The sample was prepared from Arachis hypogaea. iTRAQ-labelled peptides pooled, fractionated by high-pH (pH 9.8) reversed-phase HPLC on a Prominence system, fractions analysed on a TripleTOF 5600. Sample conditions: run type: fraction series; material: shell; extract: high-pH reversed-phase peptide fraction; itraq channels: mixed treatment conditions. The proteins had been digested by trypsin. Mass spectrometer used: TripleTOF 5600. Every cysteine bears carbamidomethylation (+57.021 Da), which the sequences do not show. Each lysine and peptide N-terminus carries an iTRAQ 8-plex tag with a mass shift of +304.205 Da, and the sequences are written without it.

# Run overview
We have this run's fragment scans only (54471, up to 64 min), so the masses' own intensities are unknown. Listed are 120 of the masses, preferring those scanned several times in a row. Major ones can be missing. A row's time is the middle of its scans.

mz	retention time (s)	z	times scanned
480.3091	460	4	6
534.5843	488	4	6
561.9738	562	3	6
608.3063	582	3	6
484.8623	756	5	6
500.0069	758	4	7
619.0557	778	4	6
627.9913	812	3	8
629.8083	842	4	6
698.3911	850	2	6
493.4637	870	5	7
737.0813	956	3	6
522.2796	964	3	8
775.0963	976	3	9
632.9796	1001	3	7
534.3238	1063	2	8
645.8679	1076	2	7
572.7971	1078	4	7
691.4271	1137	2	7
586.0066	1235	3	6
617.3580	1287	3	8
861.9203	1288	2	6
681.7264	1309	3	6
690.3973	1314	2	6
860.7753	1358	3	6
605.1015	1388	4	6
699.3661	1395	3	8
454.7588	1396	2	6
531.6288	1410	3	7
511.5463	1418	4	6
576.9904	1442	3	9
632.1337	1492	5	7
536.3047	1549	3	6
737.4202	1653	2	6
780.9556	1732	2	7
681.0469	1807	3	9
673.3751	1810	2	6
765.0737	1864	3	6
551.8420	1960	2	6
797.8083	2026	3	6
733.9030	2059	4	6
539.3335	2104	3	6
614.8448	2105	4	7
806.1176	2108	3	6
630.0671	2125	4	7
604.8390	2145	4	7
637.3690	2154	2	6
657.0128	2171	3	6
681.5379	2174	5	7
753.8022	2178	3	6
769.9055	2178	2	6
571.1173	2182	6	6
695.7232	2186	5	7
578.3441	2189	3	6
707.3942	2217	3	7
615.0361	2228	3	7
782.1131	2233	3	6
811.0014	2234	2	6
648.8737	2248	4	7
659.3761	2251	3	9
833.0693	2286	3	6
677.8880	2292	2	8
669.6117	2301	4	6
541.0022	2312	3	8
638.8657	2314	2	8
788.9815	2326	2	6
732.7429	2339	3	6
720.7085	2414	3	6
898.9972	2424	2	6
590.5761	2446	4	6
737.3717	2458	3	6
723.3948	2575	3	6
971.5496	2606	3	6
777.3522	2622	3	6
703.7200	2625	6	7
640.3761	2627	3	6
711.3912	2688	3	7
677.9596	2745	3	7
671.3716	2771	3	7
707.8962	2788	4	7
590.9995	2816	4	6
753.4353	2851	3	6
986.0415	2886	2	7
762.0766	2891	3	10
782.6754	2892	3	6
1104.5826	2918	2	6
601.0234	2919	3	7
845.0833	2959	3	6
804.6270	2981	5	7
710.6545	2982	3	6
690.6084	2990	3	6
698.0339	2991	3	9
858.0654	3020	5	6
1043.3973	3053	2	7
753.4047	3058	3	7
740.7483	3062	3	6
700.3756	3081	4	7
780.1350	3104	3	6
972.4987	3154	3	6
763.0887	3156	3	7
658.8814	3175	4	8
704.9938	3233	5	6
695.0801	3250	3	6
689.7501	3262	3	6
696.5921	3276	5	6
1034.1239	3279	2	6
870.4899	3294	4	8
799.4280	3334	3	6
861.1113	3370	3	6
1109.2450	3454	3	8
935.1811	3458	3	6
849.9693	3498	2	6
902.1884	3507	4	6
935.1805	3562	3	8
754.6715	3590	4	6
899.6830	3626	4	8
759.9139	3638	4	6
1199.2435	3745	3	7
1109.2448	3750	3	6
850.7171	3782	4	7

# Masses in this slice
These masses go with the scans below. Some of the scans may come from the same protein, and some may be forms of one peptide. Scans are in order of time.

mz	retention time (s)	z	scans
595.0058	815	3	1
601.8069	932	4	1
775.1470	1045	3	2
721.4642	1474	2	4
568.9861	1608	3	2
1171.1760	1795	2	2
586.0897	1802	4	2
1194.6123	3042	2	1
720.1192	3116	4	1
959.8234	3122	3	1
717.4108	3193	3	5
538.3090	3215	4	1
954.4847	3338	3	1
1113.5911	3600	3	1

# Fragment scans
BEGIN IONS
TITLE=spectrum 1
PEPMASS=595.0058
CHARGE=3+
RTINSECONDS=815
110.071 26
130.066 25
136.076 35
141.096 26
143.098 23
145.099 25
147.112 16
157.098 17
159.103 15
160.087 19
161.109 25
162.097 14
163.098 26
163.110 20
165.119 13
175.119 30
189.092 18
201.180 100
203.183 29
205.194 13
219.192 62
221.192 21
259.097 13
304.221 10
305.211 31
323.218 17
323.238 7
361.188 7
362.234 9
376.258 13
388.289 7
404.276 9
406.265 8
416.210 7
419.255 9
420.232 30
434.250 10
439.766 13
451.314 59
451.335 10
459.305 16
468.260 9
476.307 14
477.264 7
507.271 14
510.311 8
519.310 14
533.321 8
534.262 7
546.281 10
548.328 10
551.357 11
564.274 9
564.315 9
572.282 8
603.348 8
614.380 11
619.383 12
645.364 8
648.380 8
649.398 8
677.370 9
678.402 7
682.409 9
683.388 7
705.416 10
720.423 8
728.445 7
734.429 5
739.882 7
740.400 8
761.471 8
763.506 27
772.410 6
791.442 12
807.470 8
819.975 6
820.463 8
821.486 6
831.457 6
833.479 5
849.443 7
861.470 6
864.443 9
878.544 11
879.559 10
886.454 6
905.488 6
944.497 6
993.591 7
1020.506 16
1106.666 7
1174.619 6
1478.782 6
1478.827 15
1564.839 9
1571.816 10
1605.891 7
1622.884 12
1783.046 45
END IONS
Candidate: DSGILDDVGKR
Confidence: 90%
Could also be: nothing close
From: Imidazole glycerol phosphate synthase hisHF (Ahy_A07g031270, A0A445C3F2)
Assignments:
305.211 cleaved tag
175.119 y1
420.232 b1
763.506 y4
1020.506 b7
507.271 b2
439.766 y5^2
878.544 y5
546.281 b3-H2O
677.370 b4
682.409 y10^2
1106.666 y7
905.488 b6

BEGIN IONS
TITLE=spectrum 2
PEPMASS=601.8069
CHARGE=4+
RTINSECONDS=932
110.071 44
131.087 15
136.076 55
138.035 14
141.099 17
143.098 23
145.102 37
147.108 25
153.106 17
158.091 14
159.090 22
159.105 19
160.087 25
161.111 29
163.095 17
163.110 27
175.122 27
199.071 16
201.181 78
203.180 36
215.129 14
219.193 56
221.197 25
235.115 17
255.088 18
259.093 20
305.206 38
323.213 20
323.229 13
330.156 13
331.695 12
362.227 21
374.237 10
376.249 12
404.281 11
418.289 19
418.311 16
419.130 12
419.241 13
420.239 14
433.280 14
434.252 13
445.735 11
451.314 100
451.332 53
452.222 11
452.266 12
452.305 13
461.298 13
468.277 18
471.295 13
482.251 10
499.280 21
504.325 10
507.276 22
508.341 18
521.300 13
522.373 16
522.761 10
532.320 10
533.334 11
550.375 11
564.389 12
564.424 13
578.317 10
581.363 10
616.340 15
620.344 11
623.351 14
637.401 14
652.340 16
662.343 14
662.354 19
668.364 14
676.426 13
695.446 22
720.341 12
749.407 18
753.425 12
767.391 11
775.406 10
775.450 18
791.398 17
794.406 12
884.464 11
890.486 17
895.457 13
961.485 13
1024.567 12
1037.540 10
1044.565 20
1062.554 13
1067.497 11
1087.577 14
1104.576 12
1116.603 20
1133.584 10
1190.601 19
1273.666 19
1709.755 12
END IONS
Candidate: GHYLN[Deamidated]ATAGTCEEMIK
Confidence: 98%
Could also be: nothing close
From: Ribulose bisphosphate carboxylase large chain (Ahy_A09g044407, A0A445BK17)
Assignments:
451.314 y1
136.076 imm Y
110.071 imm H
695.446 y3
362.227 b1
662.354 b3
1190.601 b9
1273.666 b10-H2O
775.450 b4
1062.554 b7
961.485 b6
471.295 a2
1709.755 b13
445.735 b5^2
1133.584 b8

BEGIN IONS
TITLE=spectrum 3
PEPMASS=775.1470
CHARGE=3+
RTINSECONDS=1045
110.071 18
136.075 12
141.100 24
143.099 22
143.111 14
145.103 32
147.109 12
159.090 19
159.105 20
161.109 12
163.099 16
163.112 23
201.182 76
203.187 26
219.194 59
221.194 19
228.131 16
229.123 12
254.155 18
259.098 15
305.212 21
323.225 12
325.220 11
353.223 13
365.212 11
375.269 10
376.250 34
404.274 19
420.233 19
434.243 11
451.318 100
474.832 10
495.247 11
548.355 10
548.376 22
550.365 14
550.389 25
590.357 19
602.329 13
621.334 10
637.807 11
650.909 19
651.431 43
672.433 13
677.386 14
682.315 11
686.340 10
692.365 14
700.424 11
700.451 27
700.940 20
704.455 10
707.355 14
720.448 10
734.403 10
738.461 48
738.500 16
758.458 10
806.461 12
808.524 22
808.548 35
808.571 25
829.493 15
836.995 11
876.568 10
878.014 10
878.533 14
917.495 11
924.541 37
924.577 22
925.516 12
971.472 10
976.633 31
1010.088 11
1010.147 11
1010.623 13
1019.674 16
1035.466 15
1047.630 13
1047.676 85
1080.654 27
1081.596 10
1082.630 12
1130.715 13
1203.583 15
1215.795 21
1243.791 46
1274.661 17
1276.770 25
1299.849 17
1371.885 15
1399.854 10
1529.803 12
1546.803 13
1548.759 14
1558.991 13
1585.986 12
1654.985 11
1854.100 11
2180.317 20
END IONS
Candidate: AKPAAPVGVWSTVK
Confidence: 99%
Could also be: nothing close
From: Mitochondrial dicarboxylate/tricarboxylate transporter DTC (Ahy_B10g106520, A0A444XBQ4)
Assignments:
451.318 y1
1047.676 b5
738.461 y4
1243.791 b7
651.431 y3
924.541 y5
808.548 b2
376.250 b1
976.633 b4
700.451 b9^2
1080.654 y7
550.389 y2
1276.770 y9
1215.795 a7
305.212 cleaved tag
159.090 imm W
650.909 b8^2
590.357 y8^2
878.533 b12-H2O^2
672.433 int(KPAA)
1585.986 b10
836.995 b11^2
1654.985 b11-H2O
758.458 y12^2
720.448 y4-H2O

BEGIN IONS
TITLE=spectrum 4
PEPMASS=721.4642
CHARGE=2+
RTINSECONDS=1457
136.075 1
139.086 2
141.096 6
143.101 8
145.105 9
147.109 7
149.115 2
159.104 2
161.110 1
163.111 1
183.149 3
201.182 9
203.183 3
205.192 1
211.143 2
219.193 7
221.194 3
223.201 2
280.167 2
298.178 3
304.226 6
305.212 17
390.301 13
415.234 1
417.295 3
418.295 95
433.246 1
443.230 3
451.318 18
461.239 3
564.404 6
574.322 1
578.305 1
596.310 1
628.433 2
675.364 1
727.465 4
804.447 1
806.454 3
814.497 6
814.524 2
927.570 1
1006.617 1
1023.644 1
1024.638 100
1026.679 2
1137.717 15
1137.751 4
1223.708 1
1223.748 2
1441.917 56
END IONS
Candidate: IPISYIK
Confidence: 99%
Could also be: nothing close
From: Ribulose bisphosphate carboxylase large chain (Ahy_A09g044407, A0A445BK17)
Assignments:
1024.638 y6
418.295 b1
1441.917 p
451.318 y1
305.212 cleaved tag
390.301 a1
564.404 y2
814.497 y4
727.465 y3
183.149 int(PI-CO)
461.239 int(PISY)
298.178 int(PIS)
280.167 int(PIS-H2O)
628.433 b3
211.143 int(PI)
574.322 int(PISYI)
927.570 y5
136.075 imm Y
1006.617 y6-H2O

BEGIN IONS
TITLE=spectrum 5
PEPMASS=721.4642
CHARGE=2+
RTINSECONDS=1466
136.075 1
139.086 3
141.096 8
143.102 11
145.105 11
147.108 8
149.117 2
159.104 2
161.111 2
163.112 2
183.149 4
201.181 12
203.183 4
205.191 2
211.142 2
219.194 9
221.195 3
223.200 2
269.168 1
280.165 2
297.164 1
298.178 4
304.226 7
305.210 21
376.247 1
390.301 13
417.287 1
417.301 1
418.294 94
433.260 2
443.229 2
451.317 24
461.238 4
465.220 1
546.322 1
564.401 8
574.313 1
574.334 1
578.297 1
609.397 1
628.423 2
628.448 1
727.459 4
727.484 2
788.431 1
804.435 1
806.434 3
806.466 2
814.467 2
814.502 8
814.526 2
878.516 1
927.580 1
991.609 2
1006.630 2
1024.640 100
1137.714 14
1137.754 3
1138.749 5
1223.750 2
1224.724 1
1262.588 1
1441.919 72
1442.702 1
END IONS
The same precursor as scan 4 and at about the same time. The peaks in common include scan 4's b1, b3, y1, y2, y3, y4, y5 and y6.
Candidate: IPISYIK
Confidence: 99%
Could also be: nothing close
From: Ribulose bisphosphate carboxylase large chain (Ahy_A09g044407, A0A445BK17)
Assignments:
1024.640 y6
418.294 b1
1441.919 p
451.317 y1
305.210 cleaved tag
390.301 a1
814.502 y4
564.401 y2
298.178 int(PIS)
461.238 int(PISY)
183.149 int(PI-CO)
727.459 y3
280.165 int(PIS-H2O)
211.142 int(PI)
628.423 b3
1006.630 y6-H2O
991.609 b6
878.516 b5
136.075 imm Y
927.580 y5

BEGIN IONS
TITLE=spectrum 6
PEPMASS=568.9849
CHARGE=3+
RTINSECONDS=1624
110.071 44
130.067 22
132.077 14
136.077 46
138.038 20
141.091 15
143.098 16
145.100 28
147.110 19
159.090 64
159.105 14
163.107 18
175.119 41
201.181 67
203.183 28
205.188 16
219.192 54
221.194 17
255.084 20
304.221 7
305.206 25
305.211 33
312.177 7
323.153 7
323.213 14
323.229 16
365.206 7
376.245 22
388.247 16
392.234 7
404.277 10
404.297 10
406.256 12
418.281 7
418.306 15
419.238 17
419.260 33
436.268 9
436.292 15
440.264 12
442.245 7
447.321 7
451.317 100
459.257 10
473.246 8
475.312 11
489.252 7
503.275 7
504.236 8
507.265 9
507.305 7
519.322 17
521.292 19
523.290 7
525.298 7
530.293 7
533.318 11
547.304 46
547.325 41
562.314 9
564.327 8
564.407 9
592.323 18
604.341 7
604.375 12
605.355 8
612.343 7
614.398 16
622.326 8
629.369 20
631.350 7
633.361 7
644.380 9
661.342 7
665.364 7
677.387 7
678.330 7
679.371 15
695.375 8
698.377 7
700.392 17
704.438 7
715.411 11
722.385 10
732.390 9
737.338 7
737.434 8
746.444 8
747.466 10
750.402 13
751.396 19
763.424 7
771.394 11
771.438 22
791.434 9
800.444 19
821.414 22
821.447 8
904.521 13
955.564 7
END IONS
Candidate: TN[Deamidated]ASAALAAGIFHR
Confidence: 99%
Could also be: nothing close
From: Imidazole glycerol phosphate synthase hisHF (Ahy_A07g031270, A0A445C3F2)
Assignments:
110.071 imm H
175.119 y1
305.211 cleaved tag
771.438 y7
821.414 b6
521.292 b2
592.323 b3
700.392 y6
750.402 b5
406.256 b1
732.390 b5-H2O
564.327 a3
955.564 y9
503.275 b2-H2O
312.177 y2
661.342 b4-H2O

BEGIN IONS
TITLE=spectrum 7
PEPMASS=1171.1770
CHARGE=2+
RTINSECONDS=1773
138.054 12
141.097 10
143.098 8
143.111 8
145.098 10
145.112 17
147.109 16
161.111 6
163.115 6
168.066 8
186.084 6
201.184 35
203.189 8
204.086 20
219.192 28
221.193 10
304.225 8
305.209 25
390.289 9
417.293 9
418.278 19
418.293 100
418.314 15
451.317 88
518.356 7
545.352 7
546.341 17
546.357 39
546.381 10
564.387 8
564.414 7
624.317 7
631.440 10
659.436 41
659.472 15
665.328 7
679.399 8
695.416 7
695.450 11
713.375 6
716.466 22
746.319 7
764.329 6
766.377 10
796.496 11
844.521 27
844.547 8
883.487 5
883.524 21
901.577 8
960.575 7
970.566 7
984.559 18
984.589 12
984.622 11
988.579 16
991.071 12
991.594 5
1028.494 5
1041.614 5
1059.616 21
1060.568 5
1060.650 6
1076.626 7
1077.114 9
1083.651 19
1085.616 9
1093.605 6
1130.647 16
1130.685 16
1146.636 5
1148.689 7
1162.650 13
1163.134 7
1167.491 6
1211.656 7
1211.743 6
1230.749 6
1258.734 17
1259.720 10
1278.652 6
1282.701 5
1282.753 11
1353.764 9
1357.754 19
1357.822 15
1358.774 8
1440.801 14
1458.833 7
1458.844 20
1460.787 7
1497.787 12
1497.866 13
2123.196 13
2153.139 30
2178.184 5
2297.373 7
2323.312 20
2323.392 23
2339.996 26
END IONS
Candidate: IQLGQGSAAQVTSTMLK
Confidence: 99%
Could also be: nothing close
From: Mitochondrial dicarboxylate/tricarboxylate transporter DTC (Ahy_B10g106520, A0A444XBQ4)
Assignments:
418.293 b1
451.317 y1
659.436 b3
546.357 b2
844.521 b5
716.466 b4
883.524 y5
1059.616 b8
1083.651 y7
1357.754 b11
984.559 y6
988.579 b7
1130.647 b9
1440.801 y11
1162.650 p-NH3^2
796.496 y4
1282.753 y9
695.450 y3
631.440 a3
1353.764 y10
960.575 a7
1458.833 b12
518.356 a2
970.566 b7-H2O
1041.614 b8-H2O

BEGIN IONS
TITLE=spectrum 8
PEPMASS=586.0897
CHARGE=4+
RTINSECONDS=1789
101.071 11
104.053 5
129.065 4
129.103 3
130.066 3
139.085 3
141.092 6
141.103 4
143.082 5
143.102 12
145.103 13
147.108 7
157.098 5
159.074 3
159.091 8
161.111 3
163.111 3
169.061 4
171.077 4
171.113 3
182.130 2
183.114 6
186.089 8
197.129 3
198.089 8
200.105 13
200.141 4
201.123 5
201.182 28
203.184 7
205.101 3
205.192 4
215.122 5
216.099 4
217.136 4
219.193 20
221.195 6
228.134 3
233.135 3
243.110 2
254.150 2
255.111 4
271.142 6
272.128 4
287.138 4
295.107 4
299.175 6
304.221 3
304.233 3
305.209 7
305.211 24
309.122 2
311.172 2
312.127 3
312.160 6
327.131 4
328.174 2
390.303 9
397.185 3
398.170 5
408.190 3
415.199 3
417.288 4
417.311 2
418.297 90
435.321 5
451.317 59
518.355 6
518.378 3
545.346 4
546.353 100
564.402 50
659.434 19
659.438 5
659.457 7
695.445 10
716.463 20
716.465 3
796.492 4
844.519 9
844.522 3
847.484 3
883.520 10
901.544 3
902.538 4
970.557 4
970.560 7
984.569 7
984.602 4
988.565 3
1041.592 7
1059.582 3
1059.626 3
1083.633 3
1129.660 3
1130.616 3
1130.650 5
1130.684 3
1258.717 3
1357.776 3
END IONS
The same neutral mass as scan 7, in a different charge state and at about the same time. Recurring here: scan 7's b9, b11, y1, y3, y4, y5, y6 and y7.
Candidate: IQLGQGSAAQVTSTMLK
Confidence: 99%
Could also be: nothing close
From: Mitochondrial dicarboxylate/tricarboxylate transporter DTC (Ahy_B10g106520, A0A444XBQ4)
Assignments:
546.353 b2
418.297 b1
451.317 y1
564.402 y2
305.211 cleaved tag
716.463 b4
200.105 int(AQ)
101.071 imm Q
695.445 y3
883.520 y5
844.519 b5
390.303 a1
186.089 int(GQ)
198.089 int(GSA-H2O)
1041.592 b8-H2O
970.560 b7-H2O
984.569 y6
183.114 int(VT-H2O)
271.142 int(AAQ)
518.355 a2
659.438 b3
201.123 int(VT)
1130.650 b9
104.053 imm M
143.082 int(AA)
216.099 int(GSA)
796.492 y4
200.141 int(QV-CO)
988.565 b7
1059.626 b8
901.544 b6
1258.717 b10
171.113 int(LG)
1357.776 b11
228.134 int(QV)
1083.633 y7
243.110 int(GQG)

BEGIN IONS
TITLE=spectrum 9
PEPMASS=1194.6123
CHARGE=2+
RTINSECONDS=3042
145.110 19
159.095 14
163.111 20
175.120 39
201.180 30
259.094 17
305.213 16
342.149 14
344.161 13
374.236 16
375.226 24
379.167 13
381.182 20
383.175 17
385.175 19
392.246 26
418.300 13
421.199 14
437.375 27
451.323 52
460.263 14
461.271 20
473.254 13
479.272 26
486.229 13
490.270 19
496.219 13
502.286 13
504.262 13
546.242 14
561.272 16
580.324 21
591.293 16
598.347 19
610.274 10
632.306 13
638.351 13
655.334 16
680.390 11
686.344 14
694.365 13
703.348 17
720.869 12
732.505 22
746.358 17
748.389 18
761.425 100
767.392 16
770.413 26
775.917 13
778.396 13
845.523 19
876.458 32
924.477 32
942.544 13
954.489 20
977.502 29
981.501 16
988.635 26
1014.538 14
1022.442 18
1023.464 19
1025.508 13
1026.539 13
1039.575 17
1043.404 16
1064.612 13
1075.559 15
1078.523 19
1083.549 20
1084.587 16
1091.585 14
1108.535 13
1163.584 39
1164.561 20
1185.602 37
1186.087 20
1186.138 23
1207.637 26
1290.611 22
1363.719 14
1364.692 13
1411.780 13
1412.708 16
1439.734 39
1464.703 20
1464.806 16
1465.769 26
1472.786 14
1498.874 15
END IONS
Candidate: SSTGTWTTVWTDGLTSLDR
Confidence: 99%
Could also be: nothing close
From: Ribulose bisphosphate carboxylase large chain (Ahy_A09g044407, A0A445BK17)
Assignments:
761.425 y7
1163.584 y10
175.120 y1
1185.602 p-H2O^2
924.477 b6
876.458 y8
977.502 y9
1207.637 b9-H2O
479.272 b2
392.246 b1
580.324 b3
1186.087 p-NH3^2
461.271 b2-H2O
490.270 y4
305.213 cleaved tag
1025.508 b7

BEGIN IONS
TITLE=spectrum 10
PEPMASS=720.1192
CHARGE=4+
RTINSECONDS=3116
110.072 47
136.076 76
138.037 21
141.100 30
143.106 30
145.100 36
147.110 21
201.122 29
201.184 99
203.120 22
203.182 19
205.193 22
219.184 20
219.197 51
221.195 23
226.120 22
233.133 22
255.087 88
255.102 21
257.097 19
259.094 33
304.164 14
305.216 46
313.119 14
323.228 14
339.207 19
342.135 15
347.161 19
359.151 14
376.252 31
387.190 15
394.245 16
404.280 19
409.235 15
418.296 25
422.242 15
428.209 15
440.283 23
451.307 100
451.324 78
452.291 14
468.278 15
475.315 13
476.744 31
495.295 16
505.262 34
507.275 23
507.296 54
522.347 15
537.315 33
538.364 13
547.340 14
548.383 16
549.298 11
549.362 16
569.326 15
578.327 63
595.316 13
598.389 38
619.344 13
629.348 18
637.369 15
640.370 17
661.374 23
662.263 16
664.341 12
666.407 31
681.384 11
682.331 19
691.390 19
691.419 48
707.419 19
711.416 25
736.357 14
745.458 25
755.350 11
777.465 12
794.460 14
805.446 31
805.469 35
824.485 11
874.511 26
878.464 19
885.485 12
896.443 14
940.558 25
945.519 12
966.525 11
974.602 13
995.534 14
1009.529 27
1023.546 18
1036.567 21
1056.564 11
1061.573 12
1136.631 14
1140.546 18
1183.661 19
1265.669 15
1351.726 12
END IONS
Candidate: AMALNM[Oxidation]GMLASYDQSVEFFK
Confidence: 98%
Could also be: nothing close
From: Mitochondrial dicarboxylate/tricarboxylate transporter DTC (Ahy_B10g106520, A0A444XBQ4)
Assignments:
451.324 y1
136.076 imm Y
578.327 b3
507.296 b2
691.419 b4
305.216 cleaved tag
598.389 y2
376.252 b1
805.446 b5
1009.529 b7
874.511 y4
745.458 y3
1140.546 b8
945.519 b7-CH4SO
777.465 a5

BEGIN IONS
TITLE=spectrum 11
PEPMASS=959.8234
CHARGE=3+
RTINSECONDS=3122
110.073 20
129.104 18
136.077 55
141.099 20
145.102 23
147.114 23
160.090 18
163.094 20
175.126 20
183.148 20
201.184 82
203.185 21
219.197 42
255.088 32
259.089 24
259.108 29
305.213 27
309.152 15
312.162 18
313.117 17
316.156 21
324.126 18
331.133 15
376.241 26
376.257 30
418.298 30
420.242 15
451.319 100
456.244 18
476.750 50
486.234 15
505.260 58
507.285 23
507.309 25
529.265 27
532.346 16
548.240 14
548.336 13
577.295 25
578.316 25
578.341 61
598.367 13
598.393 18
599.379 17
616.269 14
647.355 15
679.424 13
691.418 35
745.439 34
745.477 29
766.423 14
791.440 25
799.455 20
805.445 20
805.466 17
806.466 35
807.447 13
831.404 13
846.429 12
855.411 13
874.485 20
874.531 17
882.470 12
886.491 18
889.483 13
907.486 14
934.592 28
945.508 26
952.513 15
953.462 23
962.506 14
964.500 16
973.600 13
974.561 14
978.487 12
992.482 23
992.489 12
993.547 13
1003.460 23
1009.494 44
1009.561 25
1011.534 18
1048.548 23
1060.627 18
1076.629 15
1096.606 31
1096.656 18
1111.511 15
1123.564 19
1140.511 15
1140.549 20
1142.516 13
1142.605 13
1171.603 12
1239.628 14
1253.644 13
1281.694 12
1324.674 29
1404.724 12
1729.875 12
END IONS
The same neutral mass as scan 10, in a different charge state and at about the same time. Recurring here: scan 10's b1, b2, b3, b4, b5, b8, y1 and y2.
Candidate: AMALNM[Oxidation]GMLASYDQSVEFFK
Confidence: 99%
Could also be: nothing close
From: Mitochondrial dicarboxylate/tricarboxylate transporter DTC (Ahy_B10g106520, A0A444XBQ4)
Assignments:
451.319 y1
136.077 imm Y
1009.494 b7
691.418 b4
376.257 b1
1324.674 b10
305.213 cleaved tag
945.508 b7-CH4SO
578.316 b3
507.285 b2
992.482 b7-NH3
805.445 b5
1140.549 b8
874.485 y4
598.393 y2
1253.644 b9

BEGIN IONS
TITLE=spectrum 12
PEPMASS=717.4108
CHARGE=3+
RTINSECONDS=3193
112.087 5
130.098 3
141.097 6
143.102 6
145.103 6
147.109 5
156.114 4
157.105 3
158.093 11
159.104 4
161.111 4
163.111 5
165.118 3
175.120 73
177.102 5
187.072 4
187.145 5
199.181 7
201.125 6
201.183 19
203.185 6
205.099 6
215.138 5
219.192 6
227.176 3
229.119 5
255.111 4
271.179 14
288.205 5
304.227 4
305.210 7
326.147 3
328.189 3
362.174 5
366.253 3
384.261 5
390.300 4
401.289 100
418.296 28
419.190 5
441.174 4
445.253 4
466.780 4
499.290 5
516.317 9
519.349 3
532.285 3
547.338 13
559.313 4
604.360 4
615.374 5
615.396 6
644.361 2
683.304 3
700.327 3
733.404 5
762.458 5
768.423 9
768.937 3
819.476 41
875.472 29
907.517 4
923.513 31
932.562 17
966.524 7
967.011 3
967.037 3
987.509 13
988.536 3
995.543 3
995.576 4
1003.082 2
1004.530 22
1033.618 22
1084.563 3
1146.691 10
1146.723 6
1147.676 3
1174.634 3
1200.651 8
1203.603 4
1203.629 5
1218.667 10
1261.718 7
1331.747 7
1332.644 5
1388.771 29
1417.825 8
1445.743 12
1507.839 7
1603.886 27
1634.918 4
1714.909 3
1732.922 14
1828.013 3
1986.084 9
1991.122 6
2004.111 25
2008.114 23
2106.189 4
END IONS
Candidate: LEGERDITLGFVDLLR
Confidence: 99%
Could also be: nothing close
From: Ribulose bisphosphate carboxylase large chain (Ahy_A09g044407, A0A445BK17)
Assignments:
401.289 y3
175.120 y1
819.476 y7
923.513 b14-NH3^2
875.472 b13^2
1388.771 b10
418.296 b1
1603.886 y14
1033.618 y9
1004.530 b6
932.562 y8
271.179 y2-NH3
1732.922 y15
987.509 b6-NH3
547.338 b2
158.093 y1-NH3
1146.691 y10
1218.667 b8
516.317 y4
768.423 b11^2
1417.825 y12
1200.651 b8-H2O
1261.718 y11
1331.747 b9
199.181 int(LL-CO)
205.099 int(GF)
201.125 int(DI-CO)
499.290 y4-NH3
288.205 y2
733.404 b4
762.458 y6
177.102 int(GF-CO)
229.119 int(DI)
615.374 y5
187.145 int(IT-CO)
419.190 int(GFVD)
384.261 y3-NH3
112.087 imm R-NH3
215.138 int(IT)
362.174 int(FVD)
1634.918 b12
466.780 y8^2
187.072 int(EG)
604.360 b3
390.300 a1
445.253 b5^2
559.313 b7^2
227.176 int(LL)
1714.909 y15-H2O
988.536 b15^2
519.349 a2
328.189 int(VDL)

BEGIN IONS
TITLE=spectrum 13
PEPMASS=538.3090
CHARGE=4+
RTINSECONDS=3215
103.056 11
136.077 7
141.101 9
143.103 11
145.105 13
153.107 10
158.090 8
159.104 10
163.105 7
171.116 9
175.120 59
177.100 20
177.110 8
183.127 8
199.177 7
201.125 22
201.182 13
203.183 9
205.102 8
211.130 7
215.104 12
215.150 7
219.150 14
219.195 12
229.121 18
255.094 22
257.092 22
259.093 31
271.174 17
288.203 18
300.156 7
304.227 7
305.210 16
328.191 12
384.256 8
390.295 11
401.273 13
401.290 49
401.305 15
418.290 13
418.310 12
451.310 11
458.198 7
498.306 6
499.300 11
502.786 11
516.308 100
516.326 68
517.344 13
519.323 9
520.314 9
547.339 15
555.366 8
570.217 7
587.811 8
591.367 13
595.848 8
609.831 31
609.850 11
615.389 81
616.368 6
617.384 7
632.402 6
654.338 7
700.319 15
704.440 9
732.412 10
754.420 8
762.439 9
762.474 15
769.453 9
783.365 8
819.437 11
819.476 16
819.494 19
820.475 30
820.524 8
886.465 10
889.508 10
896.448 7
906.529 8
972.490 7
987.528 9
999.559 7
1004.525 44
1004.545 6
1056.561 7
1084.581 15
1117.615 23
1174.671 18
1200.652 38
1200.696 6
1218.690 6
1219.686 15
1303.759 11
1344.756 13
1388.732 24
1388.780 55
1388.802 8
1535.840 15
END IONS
Same neutral mass as scan 12, in a different charge state and at about the same time. The peaks in common include that scan's b6, b10, y1, y2, y3, y4, y5 and y7.
Candidate: LEGERDITLGFVDLLR
Confidence: 99%
Could also be: nothing close
From: Ribulose bisphosphate carboxylase large chain (Ahy_A09g044407, A0A445BK17)
Assignments:
516.308 y4
615.389 y5
175.120 y1
1388.780 b10
401.290 y3
1004.525 b6
1200.652 b8-H2O
609.831 b8^2
1117.615 b7
288.203 y2
271.174 y2-NH3
819.476 y7
305.210 cleaved tag
1535.840 b11
547.339 b2
418.290 b1
390.295 a1
889.508 b5
762.439 y6
384.256 y3-NH3
158.090 y1-NH3
458.198 int(GERD)
498.306 y4-H2O

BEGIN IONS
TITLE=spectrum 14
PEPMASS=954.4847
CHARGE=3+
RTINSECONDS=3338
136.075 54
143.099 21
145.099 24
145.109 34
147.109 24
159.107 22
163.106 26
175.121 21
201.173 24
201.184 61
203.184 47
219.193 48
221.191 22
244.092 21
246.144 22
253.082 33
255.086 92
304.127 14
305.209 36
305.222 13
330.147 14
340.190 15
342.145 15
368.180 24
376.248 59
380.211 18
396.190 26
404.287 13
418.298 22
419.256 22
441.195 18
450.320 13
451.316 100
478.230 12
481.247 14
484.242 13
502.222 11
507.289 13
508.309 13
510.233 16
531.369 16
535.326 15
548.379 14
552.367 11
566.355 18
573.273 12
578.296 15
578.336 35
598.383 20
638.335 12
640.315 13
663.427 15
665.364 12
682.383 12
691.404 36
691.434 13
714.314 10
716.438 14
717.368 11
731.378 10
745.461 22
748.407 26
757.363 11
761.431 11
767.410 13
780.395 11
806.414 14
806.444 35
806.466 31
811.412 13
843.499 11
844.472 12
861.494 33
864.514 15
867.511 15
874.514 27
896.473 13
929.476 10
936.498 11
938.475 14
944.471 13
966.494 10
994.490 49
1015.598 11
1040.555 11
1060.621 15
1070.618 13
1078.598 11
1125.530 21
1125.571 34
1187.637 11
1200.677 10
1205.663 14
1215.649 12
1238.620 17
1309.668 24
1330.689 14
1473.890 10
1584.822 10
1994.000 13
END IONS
Against scan 10, the neutral mass is about 16.02 Da lighter. The peaks in common include that scan's b1, b2, b3, b4, y1, y2, y3 and y4.
Candidate: AMALNMGMLASYDQSVEFFK
Confidence: 90%
Could also be: nothing close
From: Mitochondrial dicarboxylate/tricarboxylate transporter DTC (Ahy_B10g106520, A0A444XBQ4)
Assignments:
451.316 y1
376.248 b1
136.075 imm Y
691.404 b4
578.336 b3
874.514 y4
745.461 y3
598.383 y2
507.289 b2
936.498 b6

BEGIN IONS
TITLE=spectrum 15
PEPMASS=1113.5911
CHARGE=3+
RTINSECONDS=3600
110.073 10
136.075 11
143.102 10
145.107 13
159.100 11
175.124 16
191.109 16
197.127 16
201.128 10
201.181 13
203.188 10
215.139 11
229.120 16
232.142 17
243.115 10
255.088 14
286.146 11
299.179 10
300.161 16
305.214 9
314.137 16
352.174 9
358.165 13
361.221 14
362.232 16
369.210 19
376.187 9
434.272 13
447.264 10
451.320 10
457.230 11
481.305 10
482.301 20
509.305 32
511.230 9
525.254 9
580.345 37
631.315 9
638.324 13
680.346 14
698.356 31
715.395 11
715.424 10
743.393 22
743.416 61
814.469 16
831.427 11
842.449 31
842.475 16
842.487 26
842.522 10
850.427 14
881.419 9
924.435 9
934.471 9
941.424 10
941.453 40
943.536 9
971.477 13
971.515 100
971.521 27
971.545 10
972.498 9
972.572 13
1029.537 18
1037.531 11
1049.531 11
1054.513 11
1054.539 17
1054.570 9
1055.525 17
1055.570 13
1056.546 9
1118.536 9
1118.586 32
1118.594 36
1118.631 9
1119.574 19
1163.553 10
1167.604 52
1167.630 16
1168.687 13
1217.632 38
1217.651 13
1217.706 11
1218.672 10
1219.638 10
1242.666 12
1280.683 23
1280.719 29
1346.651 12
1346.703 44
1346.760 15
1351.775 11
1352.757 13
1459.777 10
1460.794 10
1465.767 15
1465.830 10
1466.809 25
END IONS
Candidate: GFAYVEFVEIDAVQNALLLNESELHGR at M+1
Confidence: 90%
Could also be: nothing close
From: RRM domain-containing protein (Ahy_A09g042954, A0A445BH67)
Assignments:
971.515 b6
1167.604 y10
1346.703 b9
941.453 y8
580.345 b3
1118.586 b7
509.305 b2
698.356 y6
1280.683 y11
743.393 b4
1054.539 y9
232.142 y2
842.475 b5
362.232 b1
1465.767 y13
680.346 y6-H2O
1217.651 b8
136.075 imm Y
457.230 int(VEID)
110.073 imm H
481.305 a2
1459.777 b10
352.174 y3-NH3
924.435 y8-NH3
305.214 cleaved tag
376.187 int(VEF)

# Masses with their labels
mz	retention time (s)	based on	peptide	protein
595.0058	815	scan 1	DSGILDDVGKR	Imidazole glycerol phosphate synthase hisHF (A0A445C3F2)
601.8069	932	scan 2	GHYLN[Deamidated]ATAGTCEEMIK	Ribulose bisphosphate carboxylase large chain (A0A445BK17)
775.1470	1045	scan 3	AKPAAPVGVWSTVK	Mitochondrial dicarboxylate/tricarboxylate transporter DTC (A0A444XBQ4)
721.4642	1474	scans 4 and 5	IPISYIK	Ribulose bisphosphate carboxylase large chain (A0A445BK17)
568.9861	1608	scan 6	TN[Deamidated]ASAALAAGIFHR	Imidazole glycerol phosphate synthase hisHF (A0A445C3F2)
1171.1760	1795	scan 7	IQLGQGSAAQVTSTMLK	Mitochondrial dicarboxylate/tricarboxylate transporter DTC (A0A444XBQ4)
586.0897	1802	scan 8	IQLGQGSAAQVTSTMLK	Mitochondrial dicarboxylate/tricarboxylate transporter DTC (A0A444XBQ4)
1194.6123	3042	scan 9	SSTGTWTTVWTDGLTSLDR	Ribulose bisphosphate carboxylase large chain (A0A445BK17)
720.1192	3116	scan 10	AMALNM[Oxidation]GMLASYDQSVEFFK	Mitochondrial dicarboxylate/tricarboxylate transporter DTC (A0A444XBQ4)
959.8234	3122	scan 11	AMALNM[Oxidation]GMLASYDQSVEFFK	Mitochondrial dicarboxylate/tricarboxylate transporter DTC (A0A444XBQ4)
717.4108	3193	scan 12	LEGERDITLGFVDLLR	Ribulose bisphosphate carboxylase large chain (A0A445BK17)
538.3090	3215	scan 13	LEGERDITLGFVDLLR	Ribulose bisphosphate carboxylase large chain (A0A445BK17)
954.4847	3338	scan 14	AMALNMGMLASYDQSVEFFK	Mitochondrial dicarboxylate/tricarboxylate transporter DTC (A0A444XBQ4)
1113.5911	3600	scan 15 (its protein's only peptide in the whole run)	GFAYVEFVEIDAVQNALLLNESELHGR at M+1	RRM domain-containing protein (A0A445BH67) (rests on one peptide)

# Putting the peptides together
- Scans 1 and 6: 2 peptides of Imidazole glycerol phosphate synthase hisHF (Ahy_A07g031270, A0A445C3F2). These scans cover residues 192-202 and 559-572 of its 593 residues.
- Scans 2, 4, 5, 9, 12 and 13: 4 peptides of Ribulose bisphosphate carboxylase large chain (Ahy_A09g044407, A0A445BK17). These scans cover residues 68-86, 104-110, 201-216 and 299-314 of its 495 residues.
- Scans 3, 7, 8, 10, 11 and 14: 3 peptides of Mitochondrial dicarboxylate/tricarboxylate transporter DTC (Ahy_B10g106520, A0A444XBQ4). These scans cover residues 7-20, 46-62 and 181-200 of its 302 residues.